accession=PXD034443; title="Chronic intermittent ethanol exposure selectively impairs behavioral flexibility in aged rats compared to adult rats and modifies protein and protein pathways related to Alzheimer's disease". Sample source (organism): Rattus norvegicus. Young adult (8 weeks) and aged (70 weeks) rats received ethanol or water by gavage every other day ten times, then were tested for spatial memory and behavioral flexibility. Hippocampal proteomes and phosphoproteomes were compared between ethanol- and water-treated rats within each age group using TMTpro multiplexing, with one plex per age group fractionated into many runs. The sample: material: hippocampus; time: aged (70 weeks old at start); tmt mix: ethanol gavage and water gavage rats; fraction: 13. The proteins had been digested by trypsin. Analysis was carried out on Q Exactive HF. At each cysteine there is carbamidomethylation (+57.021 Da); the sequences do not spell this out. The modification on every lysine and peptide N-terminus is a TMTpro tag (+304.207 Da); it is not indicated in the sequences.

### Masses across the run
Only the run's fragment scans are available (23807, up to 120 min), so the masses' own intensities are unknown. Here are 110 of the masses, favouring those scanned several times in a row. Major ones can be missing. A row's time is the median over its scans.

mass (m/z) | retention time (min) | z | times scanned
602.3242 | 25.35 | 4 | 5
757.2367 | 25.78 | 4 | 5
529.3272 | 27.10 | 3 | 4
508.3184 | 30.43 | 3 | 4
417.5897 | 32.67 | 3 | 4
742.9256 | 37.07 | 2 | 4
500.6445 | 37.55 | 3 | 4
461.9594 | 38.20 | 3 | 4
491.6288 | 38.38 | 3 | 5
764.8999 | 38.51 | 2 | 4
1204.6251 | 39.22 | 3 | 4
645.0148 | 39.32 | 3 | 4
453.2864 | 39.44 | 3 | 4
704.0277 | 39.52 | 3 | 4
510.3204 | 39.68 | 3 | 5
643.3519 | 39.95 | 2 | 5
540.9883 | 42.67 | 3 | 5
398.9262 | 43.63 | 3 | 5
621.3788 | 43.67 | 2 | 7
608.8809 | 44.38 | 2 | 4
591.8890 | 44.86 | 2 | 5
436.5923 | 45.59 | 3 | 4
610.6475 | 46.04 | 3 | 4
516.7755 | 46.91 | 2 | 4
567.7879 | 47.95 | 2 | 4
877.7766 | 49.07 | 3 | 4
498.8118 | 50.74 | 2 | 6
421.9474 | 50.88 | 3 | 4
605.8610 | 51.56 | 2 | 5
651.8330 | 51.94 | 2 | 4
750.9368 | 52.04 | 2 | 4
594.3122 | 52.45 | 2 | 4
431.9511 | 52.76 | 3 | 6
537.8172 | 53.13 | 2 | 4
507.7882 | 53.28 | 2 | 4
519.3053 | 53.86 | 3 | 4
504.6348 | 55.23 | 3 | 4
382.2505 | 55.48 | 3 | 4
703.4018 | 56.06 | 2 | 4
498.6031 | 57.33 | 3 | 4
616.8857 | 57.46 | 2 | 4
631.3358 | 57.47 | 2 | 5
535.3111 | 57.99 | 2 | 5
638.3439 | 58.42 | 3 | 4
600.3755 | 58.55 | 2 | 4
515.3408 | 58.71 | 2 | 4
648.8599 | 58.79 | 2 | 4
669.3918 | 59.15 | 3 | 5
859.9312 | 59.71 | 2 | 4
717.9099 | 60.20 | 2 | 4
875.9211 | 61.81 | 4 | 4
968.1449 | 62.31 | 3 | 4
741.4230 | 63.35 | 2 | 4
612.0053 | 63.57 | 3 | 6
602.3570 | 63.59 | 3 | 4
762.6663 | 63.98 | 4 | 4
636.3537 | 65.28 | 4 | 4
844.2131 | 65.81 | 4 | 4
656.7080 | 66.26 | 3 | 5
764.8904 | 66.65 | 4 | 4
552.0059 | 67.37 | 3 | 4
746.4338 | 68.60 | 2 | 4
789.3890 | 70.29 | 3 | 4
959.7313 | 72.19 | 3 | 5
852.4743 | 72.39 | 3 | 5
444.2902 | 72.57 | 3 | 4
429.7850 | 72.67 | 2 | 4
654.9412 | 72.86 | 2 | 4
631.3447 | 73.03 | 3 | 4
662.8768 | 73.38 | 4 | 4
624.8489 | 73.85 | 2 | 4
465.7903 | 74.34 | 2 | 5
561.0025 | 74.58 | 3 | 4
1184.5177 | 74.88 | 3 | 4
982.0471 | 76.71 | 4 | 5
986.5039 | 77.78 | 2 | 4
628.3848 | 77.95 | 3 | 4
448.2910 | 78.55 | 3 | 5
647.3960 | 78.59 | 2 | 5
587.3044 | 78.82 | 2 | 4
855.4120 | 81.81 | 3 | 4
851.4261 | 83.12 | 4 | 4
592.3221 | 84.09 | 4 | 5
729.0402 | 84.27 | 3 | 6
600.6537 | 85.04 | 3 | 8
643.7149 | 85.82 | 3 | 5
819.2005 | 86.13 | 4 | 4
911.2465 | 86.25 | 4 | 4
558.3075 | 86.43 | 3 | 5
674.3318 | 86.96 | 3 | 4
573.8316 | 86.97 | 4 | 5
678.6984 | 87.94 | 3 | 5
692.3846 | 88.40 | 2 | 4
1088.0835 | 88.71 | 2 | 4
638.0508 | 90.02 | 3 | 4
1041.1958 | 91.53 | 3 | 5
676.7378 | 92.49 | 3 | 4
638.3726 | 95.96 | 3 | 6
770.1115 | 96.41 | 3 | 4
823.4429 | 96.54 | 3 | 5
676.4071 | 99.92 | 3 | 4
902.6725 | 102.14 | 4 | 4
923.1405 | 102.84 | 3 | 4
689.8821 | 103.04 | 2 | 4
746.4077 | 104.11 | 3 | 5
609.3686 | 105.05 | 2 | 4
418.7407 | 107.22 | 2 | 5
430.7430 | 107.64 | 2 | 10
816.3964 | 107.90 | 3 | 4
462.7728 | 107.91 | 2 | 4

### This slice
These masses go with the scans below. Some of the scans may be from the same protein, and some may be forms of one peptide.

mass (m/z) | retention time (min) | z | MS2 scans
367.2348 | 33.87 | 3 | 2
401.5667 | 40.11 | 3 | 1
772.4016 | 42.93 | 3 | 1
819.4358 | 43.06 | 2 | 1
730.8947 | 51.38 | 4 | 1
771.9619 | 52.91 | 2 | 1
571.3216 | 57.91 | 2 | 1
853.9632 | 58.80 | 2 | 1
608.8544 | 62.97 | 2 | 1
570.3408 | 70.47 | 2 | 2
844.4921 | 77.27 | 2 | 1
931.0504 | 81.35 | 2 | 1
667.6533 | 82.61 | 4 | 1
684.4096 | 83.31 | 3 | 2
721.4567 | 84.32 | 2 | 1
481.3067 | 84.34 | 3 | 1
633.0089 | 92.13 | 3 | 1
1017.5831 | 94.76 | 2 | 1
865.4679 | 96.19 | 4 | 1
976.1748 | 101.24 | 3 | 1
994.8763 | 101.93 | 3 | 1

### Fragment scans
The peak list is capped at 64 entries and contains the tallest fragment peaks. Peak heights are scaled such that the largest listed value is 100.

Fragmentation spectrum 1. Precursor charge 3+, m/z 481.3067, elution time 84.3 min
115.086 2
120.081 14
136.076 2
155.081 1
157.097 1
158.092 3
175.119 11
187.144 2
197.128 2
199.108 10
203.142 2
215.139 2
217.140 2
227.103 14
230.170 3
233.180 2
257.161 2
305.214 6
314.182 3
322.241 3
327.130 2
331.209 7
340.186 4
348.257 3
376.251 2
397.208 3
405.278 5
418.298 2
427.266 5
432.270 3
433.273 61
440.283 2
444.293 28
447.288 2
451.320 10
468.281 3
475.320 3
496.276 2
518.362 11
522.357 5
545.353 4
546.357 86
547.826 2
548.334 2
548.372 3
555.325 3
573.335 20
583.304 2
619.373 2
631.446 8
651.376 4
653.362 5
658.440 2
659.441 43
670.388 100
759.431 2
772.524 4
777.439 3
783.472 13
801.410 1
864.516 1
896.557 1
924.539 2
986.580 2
Labelled peaks: 157.097 is internal-GV; 158.092 is y1-NH3; 175.119 is y1; 199.108 is internal-PE-CO; 227.103 is internal-PE; 257.161 is y2-NH3; 305.214 is intact tag; 314.182 is y3-NH3; 331.209 is y3; 340.186 is internal-LPE; 397.208 is internal-PELG; 405.278 is a1; 427.266 is y4-NH3; 433.273 is b1; 444.293 is y4; 496.276 is internal-PELGV; 518.362 is a2; 546.357 is b2; 555.325 is y5-H2O; 573.335 is y5; 631.446 is a3; 653.362 is y6-NH3; 659.441 is b3; 670.388 is y6; 772.524 is b4; 783.472 is y7; 896.557 is y8
Interpretation: QLLLPELGVR, very high
From: Adenylyltransferase and sulfurtransferase MOCS3 (Mocs3, A0ABK0L1R3)

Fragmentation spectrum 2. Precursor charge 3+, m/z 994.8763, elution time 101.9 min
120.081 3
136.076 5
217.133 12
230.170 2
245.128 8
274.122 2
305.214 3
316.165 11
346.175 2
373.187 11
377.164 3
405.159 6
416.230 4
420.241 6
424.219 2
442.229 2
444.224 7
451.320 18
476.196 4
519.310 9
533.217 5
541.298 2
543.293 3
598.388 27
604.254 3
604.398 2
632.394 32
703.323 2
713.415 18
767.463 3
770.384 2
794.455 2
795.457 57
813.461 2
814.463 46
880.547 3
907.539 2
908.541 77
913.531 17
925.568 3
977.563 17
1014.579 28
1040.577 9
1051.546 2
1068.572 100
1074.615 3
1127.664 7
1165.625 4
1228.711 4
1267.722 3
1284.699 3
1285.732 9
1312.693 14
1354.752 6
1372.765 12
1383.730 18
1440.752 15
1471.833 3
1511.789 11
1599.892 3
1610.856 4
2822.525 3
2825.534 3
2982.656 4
Labelled peaks: 120.081 is imm. F; 136.076 is imm. Y; 217.133 is internal-PF-CO; 245.128 is internal-PF; 274.122 is internal-IC; 305.214 is intact tag; 316.165 is internal-PFA; 373.187 is internal-PFAG; 405.159 is internal-CPF; 420.241 is b1; 444.224 is internal-PFAGA; 451.320 is y1; 476.196 is internal-CPFA; 519.310 is b2; 543.293 is internal-PFAGAV; 598.388 is y2; 604.398 is a3; 632.394 is b3; 713.415 is y3; 767.463 is a4; 795.457 is b4; 814.463 is y4; 880.547 is a5; 908.541 is b5; 913.531 is y5; 1014.579 is y6; 1040.577 is a6; 1068.572 is b6; 1127.664 is y7; 1165.625 is b7; 1228.711 is y8; 1267.722 is y9-H2O; 1284.699 is a8; 1285.732 is y9; 1312.693 is b8; 1354.752 is y10-H2O; 1372.765 is y10; 1383.730 is b9; 1440.752 is b10; 1471.833 is y11; 1511.789 is b11; 1599.892 is y13; 1610.856 is b12
Interpretation: DVIYICPFAGAVSGTLTVTDFK, very high
From: phosphatidylinositol-3,5-bisphosphate 3-phosphatase (Mtmr1, A0A8I5Y1D5)

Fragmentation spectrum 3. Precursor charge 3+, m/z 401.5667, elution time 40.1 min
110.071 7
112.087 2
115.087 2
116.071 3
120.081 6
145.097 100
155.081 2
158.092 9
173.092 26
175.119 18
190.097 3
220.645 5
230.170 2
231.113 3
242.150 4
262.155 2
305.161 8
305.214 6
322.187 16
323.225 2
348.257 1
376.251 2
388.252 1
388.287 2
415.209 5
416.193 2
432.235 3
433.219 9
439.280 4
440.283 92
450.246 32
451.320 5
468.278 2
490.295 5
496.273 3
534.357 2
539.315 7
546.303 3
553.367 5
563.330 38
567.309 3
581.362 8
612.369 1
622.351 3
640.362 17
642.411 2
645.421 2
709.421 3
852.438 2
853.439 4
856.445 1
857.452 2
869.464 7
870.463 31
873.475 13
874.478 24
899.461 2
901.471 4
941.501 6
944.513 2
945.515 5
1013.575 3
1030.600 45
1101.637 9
Labelled peaks: 112.087 is imm. R-NH3; 120.081 is imm. F; 158.092 is y1-NH3; 175.119 is y1; 305.161 is y2-NH3; 305.214 is intact tag; 322.187 is y2; 432.235 is y3-H2O; 433.219 is y3-NH3; 450.246 is y3; 546.303 is y4-NH3; 563.330 is y4; 612.369 is a3; 622.351 is b3-H2O; 640.362 is b3
Interpretation: TAYLQFR, high
From: Carnitine O-acetyltransferase (Crat, Q704S8)

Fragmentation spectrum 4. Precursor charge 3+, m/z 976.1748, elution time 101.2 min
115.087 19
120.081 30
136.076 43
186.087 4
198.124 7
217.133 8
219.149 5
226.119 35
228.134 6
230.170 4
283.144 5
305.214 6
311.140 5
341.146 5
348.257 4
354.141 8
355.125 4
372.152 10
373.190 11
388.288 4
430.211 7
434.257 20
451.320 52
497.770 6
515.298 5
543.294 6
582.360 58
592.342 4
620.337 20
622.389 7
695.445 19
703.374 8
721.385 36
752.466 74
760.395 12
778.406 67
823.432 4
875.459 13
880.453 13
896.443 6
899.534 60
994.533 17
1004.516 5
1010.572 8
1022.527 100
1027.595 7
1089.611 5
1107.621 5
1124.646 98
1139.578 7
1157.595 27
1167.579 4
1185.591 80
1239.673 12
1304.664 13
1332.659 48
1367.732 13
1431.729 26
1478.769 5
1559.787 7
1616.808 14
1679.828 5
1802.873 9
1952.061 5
Labelled peaks: 120.081 is imm. F; 136.076 is imm. Y; 186.087 is internal-QG; 198.124 is internal-PQ-CO; 226.119 is internal-PQ; 228.134 is internal-VQ; 283.144 is internal-FY-CO; 305.214 is intact tag; 311.140 is internal-FY; 341.146 is internal-DPQ; 372.152 is internal-QGAD; 373.190 is internal-PQF; 430.211 is internal-PQFG; 434.257 is b1; 451.320 is y1; 543.294 is internal-PQFGL; 582.360 is y2; 592.342 is a2; 620.337 is b2; 695.445 is y3; 703.374 is b3-H2O; 721.385 is b3; 752.466 is y4; 760.395 is b4-H2O; 778.406 is b4; 875.459 is b5; 899.534 is y5; 994.533 is a6; 1004.516 is b6-H2O; 1010.572 is y6-NH3; 1022.527 is b6; 1027.595 is y6; 1107.621 is y7-NH3; 1124.646 is y7; 1157.595 is a7; 1167.579 is b7-H2O; 1185.591 is b7; 1239.673 is y8; 1304.664 is a8; 1332.659 is b8; 1367.732 is y10; 1431.729 is b9; 1478.769 is y11-NH3; 1559.787 is b10; 1616.808 is b11; 1802.873 is b13
Interpretation: EWTGPFYFVQGADPQFGLMK, very high
From: Serine/threonine-protein phosphatase CPPED1 (Cpped1, Q66H71)

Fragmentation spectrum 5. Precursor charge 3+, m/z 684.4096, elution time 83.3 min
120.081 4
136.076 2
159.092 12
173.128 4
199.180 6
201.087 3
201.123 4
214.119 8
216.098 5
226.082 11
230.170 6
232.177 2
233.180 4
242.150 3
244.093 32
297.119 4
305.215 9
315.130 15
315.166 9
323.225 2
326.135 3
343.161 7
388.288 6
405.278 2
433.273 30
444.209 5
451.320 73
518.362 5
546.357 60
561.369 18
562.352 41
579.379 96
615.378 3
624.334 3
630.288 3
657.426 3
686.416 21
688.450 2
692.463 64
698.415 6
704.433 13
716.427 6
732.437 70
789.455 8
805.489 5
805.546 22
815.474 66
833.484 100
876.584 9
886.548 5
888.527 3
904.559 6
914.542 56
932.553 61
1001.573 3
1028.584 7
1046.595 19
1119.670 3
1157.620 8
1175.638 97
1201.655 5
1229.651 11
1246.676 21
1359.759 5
Labelled peaks: 159.092 is imm. W; 173.128 is internal-TV-CO; 201.087 is internal-EA; 201.123 is internal-TV; 214.119 is internal-VN; 216.098 is internal-NE-CO; 226.082 is internal-NE-H2O; 242.150 is internal-IQ; 244.093 is internal-NE; 297.119 is internal-NEA-H2O; 305.215 is intact tag; 315.130 is internal-NEA; 315.166 is internal-TVN; 343.161 is internal-VNE; 405.278 is a1; 433.273 is b1; 444.209 is internal-TVNE; 451.320 is y1; 518.362 is a2; 546.357 is b2; 561.369 is y2-H2O; 562.352 is y2-NH3; 579.379 is y2; 692.463 is y3; 732.437 is b3; 805.489 is a4; 805.546 is y4; 815.474 is b4-H2O; 833.484 is b4; 876.584 is y5; 904.559 is a5; 914.542 is b5-H2O; 932.553 is b5; 1028.584 is b6-H2O; 1046.595 is b6; 1119.670 is y7; 1157.620 is b7-H2O; 1175.638 is b7; 1229.651 is b8-NH3; 1246.676 is b8; 1359.759 is b9
Interpretation: QIWTVNEALIQK, very high
From: Probable E3 ubiquitin-protein ligase HERC4 (Herc4, Q5PQN1)

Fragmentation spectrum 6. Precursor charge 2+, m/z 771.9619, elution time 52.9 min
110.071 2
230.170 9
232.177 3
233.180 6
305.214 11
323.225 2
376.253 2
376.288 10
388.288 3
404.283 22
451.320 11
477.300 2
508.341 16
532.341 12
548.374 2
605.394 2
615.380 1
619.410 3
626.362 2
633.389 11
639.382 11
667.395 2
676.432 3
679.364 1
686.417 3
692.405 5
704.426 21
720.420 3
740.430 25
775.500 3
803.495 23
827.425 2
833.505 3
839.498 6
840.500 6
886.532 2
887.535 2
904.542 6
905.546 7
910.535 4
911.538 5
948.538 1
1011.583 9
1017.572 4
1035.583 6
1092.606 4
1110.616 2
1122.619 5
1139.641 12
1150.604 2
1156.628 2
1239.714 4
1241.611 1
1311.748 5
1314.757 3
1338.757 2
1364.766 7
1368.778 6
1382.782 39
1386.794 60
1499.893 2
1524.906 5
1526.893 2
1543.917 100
Labelled peaks: 305.214 is intact tag; 376.288 is a1; 404.283 is b1; 451.320 is y1; 508.341 is y2; 532.341 is b2; 605.394 is a3; 615.380 is b3-H2O; 633.389 is b3; 639.382 is y3; 676.432 is a4; 686.417 is b4-H2O; 704.426 is b4; 740.430 is y4; 775.500 is a5; 803.495 is b5; 839.498 is y5; 886.532 is b6-H2O; 904.542 is b6; 910.535 is y6; 911.538 is y6 iso1; 1011.583 is y7; 1017.572 is b7-H2O; 1035.583 is b7; 1092.606 is b8; 1122.619 is y8-NH3; 1139.641 is y8
Interpretation: VQTAVTMGK, very high
From: Chmp1b protein (Chmp1b, B4F787)

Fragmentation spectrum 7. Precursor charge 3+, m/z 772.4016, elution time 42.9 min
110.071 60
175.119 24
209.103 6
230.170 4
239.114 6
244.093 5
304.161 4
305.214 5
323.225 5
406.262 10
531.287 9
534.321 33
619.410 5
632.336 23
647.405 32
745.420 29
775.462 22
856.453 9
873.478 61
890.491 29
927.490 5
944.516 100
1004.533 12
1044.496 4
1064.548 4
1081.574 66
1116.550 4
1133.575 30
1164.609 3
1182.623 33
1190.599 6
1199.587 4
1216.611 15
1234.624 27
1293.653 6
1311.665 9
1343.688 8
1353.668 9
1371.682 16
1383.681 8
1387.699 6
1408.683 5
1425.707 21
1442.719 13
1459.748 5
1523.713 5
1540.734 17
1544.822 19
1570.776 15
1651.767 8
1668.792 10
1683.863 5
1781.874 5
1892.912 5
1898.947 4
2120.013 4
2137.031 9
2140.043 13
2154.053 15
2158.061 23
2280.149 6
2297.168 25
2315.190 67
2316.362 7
Labelled peaks: 110.071 is imm. H; 175.119 is y1; 209.103 is internal-HA; 239.114 is internal-TH; 244.093 is internal-QD; 304.161 is y2; 305.214 is intact tag; 406.262 is b1; 531.287 is y4; 534.321 is b2; 619.410 is a3; 632.336 is y5; 647.405 is b3; 745.420 is y6; 775.462 is b4; 856.453 is y7-NH3; 873.478 is y7; 890.491 is b5; 927.490 is y8-NH3; 944.516 is y8; 1004.533 is b6; 1064.548 is y9-NH3; 1081.574 is y9; 1116.550 is b7-NH3; 1133.575 is b7; 1164.609 is y10-H2O; 1182.623 is y10; 1216.611 is b8-H2O; 1234.624 is b8; 1293.653 is y11-H2O; 1311.665 is y11; 1343.688 is a9; 1353.668 is b9-H2O; 1371.682 is b9; 1408.683 is y12-NH3; 1425.707 is y12; 1442.719 is b10; 1523.713 is y13-NH3; 1540.734 is y13; 1570.776 is b11; 1651.767 is y14-NH3; 1668.792 is y14; 1683.863 is b12; 1781.874 is y15; 1892.912 is y16-NH3; 1898.947 is b14; 2315.190 is precursor
Interpretation: TQLQDNETHAQLTNLER, very high
From: Intraflagellar transport 74 homolog (Chlamydomonas) (Ift74, F7FIM8)

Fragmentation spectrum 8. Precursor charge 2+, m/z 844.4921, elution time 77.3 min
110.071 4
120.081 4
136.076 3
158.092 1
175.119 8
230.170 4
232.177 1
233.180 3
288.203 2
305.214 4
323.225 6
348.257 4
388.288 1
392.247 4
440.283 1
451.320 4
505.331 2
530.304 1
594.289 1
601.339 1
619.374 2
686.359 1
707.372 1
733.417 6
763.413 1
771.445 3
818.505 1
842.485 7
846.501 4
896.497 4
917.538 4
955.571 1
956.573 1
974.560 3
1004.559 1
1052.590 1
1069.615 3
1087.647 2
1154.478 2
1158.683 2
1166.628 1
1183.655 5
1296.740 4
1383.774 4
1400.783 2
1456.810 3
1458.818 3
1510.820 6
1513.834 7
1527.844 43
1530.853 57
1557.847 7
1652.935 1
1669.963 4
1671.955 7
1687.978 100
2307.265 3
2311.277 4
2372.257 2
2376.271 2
Labelled peaks: 158.092 is y1-NH3; 175.119 is y1; 288.203 is y2; 305.214 is intact tag; 392.247 is b1; 505.331 is b2; 530.304 is y5; 601.339 is y6; 619.374 is b3; 733.417 is b4; 771.445 is y8; 818.505 is a5; 842.485 is y9; 846.501 is b5; 917.538 is b6; 955.571 is y10; 956.573 is y10 iso1; 974.560 is b7; 1052.590 is y11-NH3; 1069.615 is y11; 1087.647 is b8; 1158.683 is b9; 1166.628 is y12-NH3; 1183.655 is y12; 1296.740 is y13; 1400.783 is b12; 1687.978 is precursor
Interpretation: SLNNIAGLAGNALR, very high
From: Voltage-gated potassium channel KCNC2 (Kcnc2, P22462)
Another precursor seems to contribute: CELCDDGYFGDPLGSNGPVR, charge 3, m/z 844.72; its peaks: 594.289 is b2; 686.359 is y7; 707.372 is b3; 896.497 is y9; 1154.478 is b7

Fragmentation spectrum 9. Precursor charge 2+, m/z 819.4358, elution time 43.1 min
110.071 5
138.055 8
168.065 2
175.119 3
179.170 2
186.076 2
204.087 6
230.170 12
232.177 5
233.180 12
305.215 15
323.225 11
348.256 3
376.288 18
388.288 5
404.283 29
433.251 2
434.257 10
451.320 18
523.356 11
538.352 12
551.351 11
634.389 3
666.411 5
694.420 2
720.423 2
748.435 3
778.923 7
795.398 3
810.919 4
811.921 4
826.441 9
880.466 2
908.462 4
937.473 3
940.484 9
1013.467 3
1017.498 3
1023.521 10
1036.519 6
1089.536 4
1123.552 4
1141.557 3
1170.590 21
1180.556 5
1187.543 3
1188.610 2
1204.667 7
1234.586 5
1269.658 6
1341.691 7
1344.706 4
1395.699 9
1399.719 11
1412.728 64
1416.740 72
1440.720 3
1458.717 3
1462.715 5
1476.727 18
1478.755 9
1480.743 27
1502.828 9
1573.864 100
Labelled peaks: 305.215 is intact tag; 376.288 is a1; 404.283 is b1; 451.320 is y1; 523.356 is a2; 538.352 is y2; 551.351 is b2; 634.389 is b3-CH4SO; 666.411 is y3; 748.435 is b4-CH4SO; 795.398 is b4-NH3; 810.919 is precursor-NH3²⁺; 826.441 is y4; 908.462 is b5-CH4SO; 940.484 is y5; 1023.521 is y6-CH4SO; 1036.519 is b6-CH4SO; 1123.552 is b7-CH4SO; 1170.590 is y7-CH4SO; 1187.543 is b7; 1234.586 is y7
Interpretation: VFM[Oxidation]NCQSK, very high
From: UDP-glucose:glycoprotein glucosyltransferase 1 (Uggt1, Q9JLA3)

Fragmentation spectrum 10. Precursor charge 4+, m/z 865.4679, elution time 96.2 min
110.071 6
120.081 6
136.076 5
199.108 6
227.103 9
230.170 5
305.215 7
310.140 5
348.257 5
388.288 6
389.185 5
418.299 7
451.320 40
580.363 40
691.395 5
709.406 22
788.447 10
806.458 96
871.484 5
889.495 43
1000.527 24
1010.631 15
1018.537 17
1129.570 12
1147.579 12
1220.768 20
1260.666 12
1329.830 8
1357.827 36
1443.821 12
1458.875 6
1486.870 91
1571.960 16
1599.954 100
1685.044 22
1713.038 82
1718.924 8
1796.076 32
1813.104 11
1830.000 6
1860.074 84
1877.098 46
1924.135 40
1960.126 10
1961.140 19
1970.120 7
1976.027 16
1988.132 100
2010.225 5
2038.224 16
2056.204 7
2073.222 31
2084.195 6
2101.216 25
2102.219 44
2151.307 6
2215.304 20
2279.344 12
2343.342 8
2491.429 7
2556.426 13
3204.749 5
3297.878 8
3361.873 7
Labelled peaks: -
Interpretation: no reliable match

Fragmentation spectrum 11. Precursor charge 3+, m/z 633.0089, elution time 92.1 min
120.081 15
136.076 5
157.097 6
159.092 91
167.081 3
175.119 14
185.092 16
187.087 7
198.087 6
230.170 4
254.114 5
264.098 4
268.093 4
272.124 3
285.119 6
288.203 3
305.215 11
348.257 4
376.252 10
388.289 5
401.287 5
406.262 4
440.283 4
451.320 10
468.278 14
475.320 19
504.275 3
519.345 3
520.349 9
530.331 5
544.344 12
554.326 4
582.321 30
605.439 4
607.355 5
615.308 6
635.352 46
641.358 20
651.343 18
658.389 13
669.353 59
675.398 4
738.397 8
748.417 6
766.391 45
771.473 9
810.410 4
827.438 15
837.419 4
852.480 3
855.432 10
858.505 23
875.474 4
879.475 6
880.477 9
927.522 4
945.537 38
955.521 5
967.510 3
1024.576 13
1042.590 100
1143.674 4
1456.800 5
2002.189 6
Labelled peaks: 136.076 is imm. Y; 157.097 is internal-PS-CO; 159.092 is imm. W; 167.081 is internal-PS-H2O; 175.119 is y1; 185.092 is internal-PS; 254.114 is internal-PSS-H2O; 272.124 is internal-PSS; 288.203 is y2; 305.215 is intact tag; 401.287 is y3; 440.283 is a1; 468.278 is b1; 530.331 is y4; 554.326 is a2; 582.321 is b2; 641.358 is a3; 651.343 is b3-H2O; 658.389 is y5; 669.353 is b3; 771.473 is y6; 827.438 is a4; 837.419 is b4-H2O; 855.432 is b4; 858.505 is y7; 927.522 is y8-H2O; 945.537 is y8; 1024.576 is y9-H2O; 1042.590 is y9
Interpretation: YNSWPSSLQELLR, very high
From: UDP-glucose:glycoprotein glucosyltransferase 1 (Uggt1, Q9JLA3)

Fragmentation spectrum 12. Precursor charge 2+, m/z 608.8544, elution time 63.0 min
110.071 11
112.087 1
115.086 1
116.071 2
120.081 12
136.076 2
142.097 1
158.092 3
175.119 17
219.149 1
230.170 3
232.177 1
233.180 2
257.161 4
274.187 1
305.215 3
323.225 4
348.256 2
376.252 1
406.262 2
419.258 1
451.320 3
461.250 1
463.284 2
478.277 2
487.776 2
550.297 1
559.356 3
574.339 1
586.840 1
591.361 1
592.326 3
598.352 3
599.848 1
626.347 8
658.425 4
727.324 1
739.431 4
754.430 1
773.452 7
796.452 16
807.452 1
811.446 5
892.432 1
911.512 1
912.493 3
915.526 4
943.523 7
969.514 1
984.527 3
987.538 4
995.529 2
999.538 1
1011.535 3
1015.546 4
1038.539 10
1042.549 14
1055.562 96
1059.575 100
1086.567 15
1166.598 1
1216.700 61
Labelled peaks: 112.087 is imm. R-NH3; 120.081 is imm. F; 136.076 is imm. Y; 158.092 is y1-NH3; 175.119 is y1; 257.161 is y2-NH3; 274.187 is y2; 305.215 is intact tag; 406.262 is b1; 461.250 is y4-NH3; 463.284 is b2; 478.277 is y4; 574.339 is y5-NH3; 591.361 is y5; 598.352 is a3; 599.848 is precursor-H2O²⁺; 626.347 is b3; 739.431 is b4; 754.430 is y6; 796.452 is b5; 811.446 is y7; 915.526 is a6; 943.523 is b6; 1216.700 is precursor
Interpretation: TGYLGFVR, very high
From: Disco-interacting protein 2 homolog B (Dip2b, A0ABK0M0J6)

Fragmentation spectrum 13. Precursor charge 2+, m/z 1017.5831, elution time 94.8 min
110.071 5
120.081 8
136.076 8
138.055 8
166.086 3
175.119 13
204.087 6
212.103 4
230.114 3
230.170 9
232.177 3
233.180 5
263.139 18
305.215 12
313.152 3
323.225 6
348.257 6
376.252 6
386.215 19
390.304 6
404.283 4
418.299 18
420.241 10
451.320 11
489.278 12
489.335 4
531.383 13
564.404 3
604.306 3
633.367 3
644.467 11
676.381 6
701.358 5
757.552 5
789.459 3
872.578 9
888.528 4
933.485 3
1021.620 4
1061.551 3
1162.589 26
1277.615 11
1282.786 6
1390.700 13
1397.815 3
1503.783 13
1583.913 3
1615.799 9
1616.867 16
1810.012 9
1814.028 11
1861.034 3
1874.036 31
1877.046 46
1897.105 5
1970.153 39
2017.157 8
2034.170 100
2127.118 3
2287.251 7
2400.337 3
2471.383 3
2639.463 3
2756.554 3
Labelled peaks: 175.119 is y1; 305.215 is intact tag; 390.304 is a1; 418.299 is b1; 531.383 is b2; 644.467 is b3; 676.381 is y6; 757.552 is b4; 872.578 is b5; 933.485 is y8; 1061.551 is y9; 1162.589 is y10; 1277.615 is y11; 1390.700 is y12; 1503.783 is y13; 1616.867 is y14; 2034.170 is precursor
Interpretation: LLLLDTQQESGMLLR, very high
From: Pre-rRNA-processing protein TSR1 homolog (Tsr1, D3ZEM8)

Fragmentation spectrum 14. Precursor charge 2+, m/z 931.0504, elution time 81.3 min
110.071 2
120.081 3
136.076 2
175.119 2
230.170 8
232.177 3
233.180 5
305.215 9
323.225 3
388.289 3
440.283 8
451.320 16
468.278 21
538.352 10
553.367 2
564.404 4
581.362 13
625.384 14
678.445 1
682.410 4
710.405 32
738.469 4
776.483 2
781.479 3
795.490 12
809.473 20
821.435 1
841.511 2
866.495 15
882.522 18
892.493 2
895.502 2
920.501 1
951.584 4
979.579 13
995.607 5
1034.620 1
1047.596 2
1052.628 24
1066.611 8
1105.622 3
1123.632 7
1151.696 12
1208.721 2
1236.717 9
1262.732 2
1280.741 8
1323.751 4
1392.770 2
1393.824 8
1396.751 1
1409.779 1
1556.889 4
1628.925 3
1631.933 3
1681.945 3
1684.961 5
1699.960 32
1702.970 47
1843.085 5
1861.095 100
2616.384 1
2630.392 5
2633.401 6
Labelled peaks: 136.076 is imm. Y; 305.215 is intact tag; 440.283 is a1; 451.320 is y1; 468.278 is b1; 538.352 is y2; 553.367 is a2; 581.362 is b2; 625.384 is y3; 682.410 is a3; 710.405 is b3; 738.469 is y4; 781.479 is a4; 795.490 is y5; 809.473 is b4; 866.495 is b5; 882.522 is y6; 951.584 is a6; 979.579 is b6; 995.607 is y7; 1034.620 is y8-H2O; 1052.628 is y8; 1066.611 is b7; 1105.622 is b8-H2O; 1123.632 is b8; 1151.696 is y9; 1208.721 is a9; 1236.717 is b9; 1262.732 is y10-H2O; 1280.741 is y10; 1323.751 is b10; 1392.770 is b11-H2O; 1393.824 is y11; 1861.095 is precursor
Interpretation: YLEVGLSGLSSK, very high
From: Voltage-gated potassium channel KCNC2 (Kcnc2, P22462) (or a close relative)

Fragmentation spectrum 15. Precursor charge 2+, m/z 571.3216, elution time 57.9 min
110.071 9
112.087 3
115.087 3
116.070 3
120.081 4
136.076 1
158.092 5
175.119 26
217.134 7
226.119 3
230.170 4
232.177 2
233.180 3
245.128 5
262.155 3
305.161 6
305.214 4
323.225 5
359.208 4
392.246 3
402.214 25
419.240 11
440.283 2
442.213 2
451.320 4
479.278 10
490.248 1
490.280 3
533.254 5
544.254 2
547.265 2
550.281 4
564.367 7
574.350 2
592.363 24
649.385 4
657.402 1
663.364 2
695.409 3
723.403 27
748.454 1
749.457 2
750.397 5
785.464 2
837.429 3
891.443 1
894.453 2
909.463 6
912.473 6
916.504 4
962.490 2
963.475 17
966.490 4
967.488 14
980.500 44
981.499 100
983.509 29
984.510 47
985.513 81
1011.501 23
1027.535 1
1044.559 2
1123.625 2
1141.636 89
Labelled peaks: 112.087 is imm. R-NH3; 120.081 is imm. F; 158.092 is y1-NH3; 175.119 is y1; 305.161 is y2-NH3; 305.214 is intact tag; 392.246 is b1; 402.214 is y3-NH3; 419.240 is y3; 479.278 is b2; 533.254 is y4-NH3; 550.281 is y4; 564.367 is a3; 574.350 is b3-H2O; 592.363 is b3; 663.364 is y5; 695.409 is a4; 723.403 is b4; 750.397 is y6; 1141.636 is precursor
Interpretation: SSIMPFR, very high
From: Zyg-11 related, cell cycle regulator (Zer1, A0ABK0LLN4)

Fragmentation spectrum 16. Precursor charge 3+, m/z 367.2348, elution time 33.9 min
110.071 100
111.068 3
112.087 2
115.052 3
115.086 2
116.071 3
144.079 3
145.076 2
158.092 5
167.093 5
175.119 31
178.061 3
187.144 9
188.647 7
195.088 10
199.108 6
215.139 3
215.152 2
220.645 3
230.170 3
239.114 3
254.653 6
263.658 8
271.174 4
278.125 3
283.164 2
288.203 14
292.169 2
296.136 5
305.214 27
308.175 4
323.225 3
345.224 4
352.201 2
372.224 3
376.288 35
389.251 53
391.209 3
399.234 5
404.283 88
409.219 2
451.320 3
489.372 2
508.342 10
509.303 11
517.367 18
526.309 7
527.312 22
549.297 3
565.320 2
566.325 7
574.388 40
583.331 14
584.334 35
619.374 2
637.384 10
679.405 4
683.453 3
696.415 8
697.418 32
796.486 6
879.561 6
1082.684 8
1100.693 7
Labelled peaks: 110.071 is imm. H; 112.087 is imm. R-NH3; 158.092 is y1-NH3; 167.093 is internal-GH-CO; 175.119 is y1; 187.144 is internal-TL-CO; 195.088 is internal-GH; 215.139 is internal-TL; 239.114 is internal-HT; 254.653 is y4-H2O²⁺; 263.658 is y4²⁺; 271.174 is y2-NH3; 278.125 is internal-GHT-H2O; 283.164 is y5-H2O²⁺; 288.203 is y2; 292.169 is y5²⁺; 296.136 is internal-GHT; 305.214 is intact tag; 352.201 is internal-HTL; 372.224 is y3-NH3; 376.288 is a1; 389.251 is y3; 404.283 is b1; 409.219 is internal-LGHT; 489.372 is a2; 517.367 is b2; 526.309 is y4; 565.320 is y5-H2O; 574.388 is b3; 583.331 is y5; 696.415 is y6
Interpretation: VLGHTLR, very high
From: Voltage-gated potassium channel KCNC2 (Kcnc2, P22462) (or a close relative)

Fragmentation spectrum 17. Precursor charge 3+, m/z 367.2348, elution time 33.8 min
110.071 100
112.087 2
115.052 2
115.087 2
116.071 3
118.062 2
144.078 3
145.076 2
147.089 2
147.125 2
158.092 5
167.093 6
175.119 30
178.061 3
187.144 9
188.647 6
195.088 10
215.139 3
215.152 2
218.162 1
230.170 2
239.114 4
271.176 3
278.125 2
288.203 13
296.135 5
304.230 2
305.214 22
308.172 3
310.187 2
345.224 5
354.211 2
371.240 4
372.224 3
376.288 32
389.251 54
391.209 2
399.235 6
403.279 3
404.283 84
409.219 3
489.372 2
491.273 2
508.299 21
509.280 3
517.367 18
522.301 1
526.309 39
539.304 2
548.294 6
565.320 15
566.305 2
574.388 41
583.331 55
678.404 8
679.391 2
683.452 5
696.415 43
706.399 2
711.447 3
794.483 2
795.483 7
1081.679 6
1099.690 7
Same precursor as scan 16 and at about the same time. Recurring here: scan 16's b2, b3, y1, y2, y3, y4, y5 and y6.
Labelled peaks: 110.071 is imm. H; 112.087 is imm. R-NH3; 158.092 is y1-NH3; 167.093 is internal-GH-CO; 175.119 is y1; 187.144 is internal-TL-CO; 195.088 is internal-GH; 215.139 is internal-TL; 239.114 is internal-HT; 271.176 is y2-NH3; 278.125 is internal-GHT-H2O; 288.203 is y2; 296.135 is internal-GHT; 305.214 is intact tag; 308.172 is internal-LGH; 371.240 is y3-H2O; 372.224 is y3-NH3; 376.288 is a1; 389.251 is y3; 404.283 is b1; 409.219 is internal-LGHT; 489.372 is a2; 508.299 is y4-H2O; 509.280 is y4-NH3; 517.367 is b2; 526.309 is y4; 565.320 is y5-H2O; 566.305 is y5-NH3; 574.388 is b3; 583.331 is y5; 678.404 is y6-H2O; 679.391 is y6-NH3; 683.452 is a4; 696.415 is y6; 711.447 is b4; 794.483 is b5-H2O; 1099.690 is precursor
Interpretation: VLGHTLR, very high
From: Voltage-gated potassium channel KCNC2 (Kcnc2, P22462) (or a close relative)

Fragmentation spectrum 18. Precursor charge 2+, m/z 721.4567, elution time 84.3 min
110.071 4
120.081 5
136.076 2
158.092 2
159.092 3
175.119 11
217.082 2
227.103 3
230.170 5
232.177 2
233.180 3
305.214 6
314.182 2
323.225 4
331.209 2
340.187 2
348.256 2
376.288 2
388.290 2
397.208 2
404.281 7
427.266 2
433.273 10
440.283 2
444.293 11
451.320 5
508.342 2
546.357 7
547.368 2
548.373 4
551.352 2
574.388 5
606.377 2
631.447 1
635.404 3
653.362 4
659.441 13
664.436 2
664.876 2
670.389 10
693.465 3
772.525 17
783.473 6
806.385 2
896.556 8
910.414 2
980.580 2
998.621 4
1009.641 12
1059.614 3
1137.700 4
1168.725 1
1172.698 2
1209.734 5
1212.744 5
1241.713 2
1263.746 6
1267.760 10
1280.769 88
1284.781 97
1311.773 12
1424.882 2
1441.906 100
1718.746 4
Same neutral mass as scan 1, at another charge and at about the same time. The peaks in common include that scan's b3, b4, y1, y3, y4, y6, y7 and y8.
Labelled peaks: 158.092 is y1-NH3; 175.119 is y1; 305.214 is intact tag; 314.182 is y3-NH3; 331.209 is y3; 340.187 is internal-LPE; 397.208 is internal-PELG; 427.266 is y4-NH3; 433.273 is b1; 444.293 is y4; 546.357 is b2; 631.447 is a3; 653.362 is y6-NH3; 659.441 is b3; 670.389 is y6; 772.525 is b4; 783.473 is y7; 896.556 is y8; 998.621 is b6; 1009.641 is y9; 1168.725 is b8; 1441.906 is precursor
Interpretation: QLLLPELGVR, very high
From: Adenylyltransferase and sulfurtransferase MOCS3 (Mocs3, A0ABK0L1R3)

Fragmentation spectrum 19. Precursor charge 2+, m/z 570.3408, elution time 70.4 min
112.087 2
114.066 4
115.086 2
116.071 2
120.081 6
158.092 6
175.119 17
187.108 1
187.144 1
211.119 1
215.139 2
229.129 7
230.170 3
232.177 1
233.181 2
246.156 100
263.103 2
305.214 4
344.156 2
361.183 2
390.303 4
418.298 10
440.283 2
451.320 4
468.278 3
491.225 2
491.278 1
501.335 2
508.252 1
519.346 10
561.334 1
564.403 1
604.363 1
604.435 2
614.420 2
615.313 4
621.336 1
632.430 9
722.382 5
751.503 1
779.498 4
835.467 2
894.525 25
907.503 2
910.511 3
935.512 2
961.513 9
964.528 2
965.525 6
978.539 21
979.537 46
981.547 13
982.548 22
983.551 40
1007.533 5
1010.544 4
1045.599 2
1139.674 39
Labelled peaks: 112.087 is imm. R-NH3; 120.081 is imm. F; 158.092 is y1-NH3; 175.119 is y1; 187.144 is internal-TI-CO; 215.139 is internal-TI; 229.129 is y2-NH3; 246.156 is y2; 263.103 is internal-FD; 305.214 is intact tag; 344.156 is y3-NH3; 361.183 is y3; 390.303 is a1; 418.298 is b1; 491.225 is y4-NH3; 501.335 is b2-H2O; 508.252 is y4; 519.346 is b2; 561.334 is precursor-H2O²⁺; 604.435 is a3; 614.420 is b3-H2O; 621.336 is y5; 632.430 is b3; 722.382 is y6; 751.503 is a4; 779.498 is b4; 894.525 is b5; 1139.674 is precursor
Interpretation: LTIFDAR, very high
From: phosphatidylinositol-3,5-bisphosphate 3-phosphatase (Mtmr1, A0A8I5Y1D5)

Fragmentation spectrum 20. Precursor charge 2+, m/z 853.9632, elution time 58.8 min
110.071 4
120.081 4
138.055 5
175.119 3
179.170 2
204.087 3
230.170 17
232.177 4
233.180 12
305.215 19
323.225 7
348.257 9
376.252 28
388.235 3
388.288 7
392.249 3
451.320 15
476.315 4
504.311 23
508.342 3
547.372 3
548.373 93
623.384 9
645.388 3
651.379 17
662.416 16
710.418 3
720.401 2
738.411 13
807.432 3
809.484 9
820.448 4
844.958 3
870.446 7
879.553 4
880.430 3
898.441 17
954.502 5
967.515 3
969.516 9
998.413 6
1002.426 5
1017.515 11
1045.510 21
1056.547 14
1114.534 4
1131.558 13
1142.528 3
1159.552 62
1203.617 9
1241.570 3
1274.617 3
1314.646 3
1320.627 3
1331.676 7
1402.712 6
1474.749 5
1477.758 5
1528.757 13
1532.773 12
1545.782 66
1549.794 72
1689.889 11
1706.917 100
Labelled peaks: 120.081 is imm. F; 305.215 is intact tag; 348.257 is a1; 376.252 is b1; 451.320 is y1; 476.315 is a2; 504.311 is b2; 548.373 is y2; 623.384 is a3; 645.388 is y3-NH3; 651.379 is b3; 662.416 is y3; 710.418 is a4; 720.401 is b4-H2O; 738.411 is b4; 809.484 is y4; 844.958 is precursor-H2O²⁺; 870.446 is a5; 880.430 is b5-H2O; 898.441 is b5; 969.516 is y5; 1017.515 is a6; 1045.510 is b6; 1056.547 is y6; 1131.558 is a7; 1142.528 is b7-NH3; 1159.552 is b7; 1203.617 is y7; 1314.646 is y8-NH3; 1331.676 is y8; 1706.917 is precursor
Interpretation: AQFSCFNPK, very high
From: Carbonic anhydrase (Car7, A0A8I6AD38)

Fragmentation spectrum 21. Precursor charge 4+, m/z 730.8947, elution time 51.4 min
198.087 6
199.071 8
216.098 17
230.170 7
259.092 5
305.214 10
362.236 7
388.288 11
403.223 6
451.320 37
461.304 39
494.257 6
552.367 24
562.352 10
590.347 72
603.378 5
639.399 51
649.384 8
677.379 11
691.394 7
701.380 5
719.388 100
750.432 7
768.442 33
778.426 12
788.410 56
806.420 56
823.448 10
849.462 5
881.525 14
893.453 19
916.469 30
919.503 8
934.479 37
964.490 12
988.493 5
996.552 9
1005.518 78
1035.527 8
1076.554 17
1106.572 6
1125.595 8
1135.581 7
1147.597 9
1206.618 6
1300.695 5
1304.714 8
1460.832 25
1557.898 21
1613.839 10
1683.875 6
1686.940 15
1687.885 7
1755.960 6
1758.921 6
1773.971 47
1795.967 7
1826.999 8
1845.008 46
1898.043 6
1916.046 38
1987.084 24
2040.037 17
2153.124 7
Labelled peaks: 198.087 is internal-SQ-H2O; 216.098 is internal-SQ; 259.092 is internal-EE; 305.214 is intact tag; 362.236 is b1; 451.320 is y1; 461.304 is b2; 552.367 is y2; 562.352 is a3; 590.347 is b3; 639.399 is y3; 649.384 is internal-SEK; 677.379 is internal-KED; 691.394 is a4; 701.380 is b4-H2O; 719.388 is b4; 750.432 is y4-H2O; 768.442 is y4; 778.426 is a5; 788.410 is b5-H2O; 806.420 is b5; 881.525 is y5; 916.469 is b6-H2O; 934.479 is b6; 988.493 is b7-NH3; 996.552 is y6; 1005.518 is b7; 1076.554 is b8; 1125.595 is y7; 1147.597 is b9; 1557.898 is y8; 1686.940 is y9; 1755.960 is y10-H2O; 1773.971 is y10; 1795.967 is b12; 1826.999 is y11-H2O; 1845.008 is y11; 1898.043 is y12-H2O; 1916.046 is y12; 1987.084 is y13; 2040.037 is b14; 2153.124 is b15
Interpretation: GVEESQAAASEKEDLESTK, very high
From: GOLD domain-containing protein (Tmed8, A0ABK0M1P8)

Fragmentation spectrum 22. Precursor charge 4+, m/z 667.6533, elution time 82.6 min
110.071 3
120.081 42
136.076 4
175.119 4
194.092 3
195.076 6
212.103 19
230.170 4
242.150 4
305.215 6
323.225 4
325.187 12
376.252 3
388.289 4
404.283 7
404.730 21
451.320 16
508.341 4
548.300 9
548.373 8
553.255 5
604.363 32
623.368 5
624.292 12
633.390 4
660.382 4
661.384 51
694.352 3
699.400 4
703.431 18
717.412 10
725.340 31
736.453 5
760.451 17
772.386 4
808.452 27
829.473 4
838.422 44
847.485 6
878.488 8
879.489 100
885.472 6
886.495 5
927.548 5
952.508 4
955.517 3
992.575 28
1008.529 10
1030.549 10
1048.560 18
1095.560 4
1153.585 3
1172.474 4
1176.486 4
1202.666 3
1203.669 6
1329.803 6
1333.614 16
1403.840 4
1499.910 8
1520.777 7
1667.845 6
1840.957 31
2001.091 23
Labelled peaks: 136.076 is imm. Y; 305.215 is intact tag; 404.283 is b1; 451.320 is y1; 548.373 is y2; 699.400 is b4-H2O; 717.412 is b4; 927.548 is b6; 1329.803 is y6; 1499.910 is y8
Interpretation: VPDTPLLQGIADYKPK, high
From: Transcobalamin-2 (Tcn2, Q9R0D6)

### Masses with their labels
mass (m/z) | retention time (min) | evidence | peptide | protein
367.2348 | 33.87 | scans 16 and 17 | VLGHTLR | Kcnc2 (or a close relative)
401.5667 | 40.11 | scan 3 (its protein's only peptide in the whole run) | TAYLQFR | Crat (rests on one peptide)
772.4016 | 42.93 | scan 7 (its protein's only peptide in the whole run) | TQLQDNETHAQLTNLER | Ift74 (rests on one peptide)
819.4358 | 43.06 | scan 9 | VFM[Oxidation]NCQSK | Uggt1
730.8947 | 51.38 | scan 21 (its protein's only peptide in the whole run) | GVEESQAAASEKEDLESTK | Tmed8 (rests on one peptide)
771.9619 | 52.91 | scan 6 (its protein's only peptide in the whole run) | VQTAVTMGK | Chmp1b (rests on one peptide)
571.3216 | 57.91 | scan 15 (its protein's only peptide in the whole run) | SSIMPFR | Zer1 (rests on one peptide)
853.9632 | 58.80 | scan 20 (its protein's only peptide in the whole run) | AQFSCFNPK | Car7 (rests on one peptide)
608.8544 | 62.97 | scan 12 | TGYLGFVR | Dip2b
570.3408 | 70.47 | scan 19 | LTIFDAR | Mtmr1
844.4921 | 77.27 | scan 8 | SLNNIAGLAGNALR | Kcnc2
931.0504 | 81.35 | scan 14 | YLEVGLSGLSSK | Kcnc2 (or a close relative)
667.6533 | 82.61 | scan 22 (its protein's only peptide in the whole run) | VPDTPLLQGIADYKPK | Tcn2 (rests on one peptide)
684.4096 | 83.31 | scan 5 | QIWTVNEALIQK | Herc4
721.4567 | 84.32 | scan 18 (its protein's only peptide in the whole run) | QLLLPELGVR | Mocs3 (rests on one peptide)
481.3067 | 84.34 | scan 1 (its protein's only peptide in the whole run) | QLLLPELGVR | Mocs3 (rests on one peptide)
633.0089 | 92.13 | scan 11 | YNSWPSSLQELLR | Uggt1
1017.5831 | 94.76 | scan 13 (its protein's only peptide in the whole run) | LLLLDTQQESGMLLR | Tsr1 (rests on one peptide)
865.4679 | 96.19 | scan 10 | unlabelled | -
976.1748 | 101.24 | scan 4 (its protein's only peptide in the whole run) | EWTGPFYFVQGADPQFGLMK | Cpped1 (rests on one peptide)
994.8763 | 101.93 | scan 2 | DVIYICPFAGAVSGTLTVTDFK | Mtmr1

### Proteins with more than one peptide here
- Scans 2 and 19: 2 peptides of phosphatidylinositol-3,5-bisphosphate 3-phosphatase (Mtmr1, A0A8I5Y1D5). These scans cover residues 136-157 and 361-367 of its 689 residues.
- Scans 8, 14, 16 and 17: 3 peptides of Voltage-gated potassium channel KCNC2 (Kcnc2, P22462). These scans cover residues 327-338, 370-376 and 600-613 of its 638 residues. 2 of the peptides could also come from a close relative.
- Scans 9 and 11: 2 peptides of UDP-glucose:glycoprotein glucosyltransferase 1 (Uggt1, Q9JLA3). These scans cover residues 470-482 and 1020-1027 of its 1551 residues.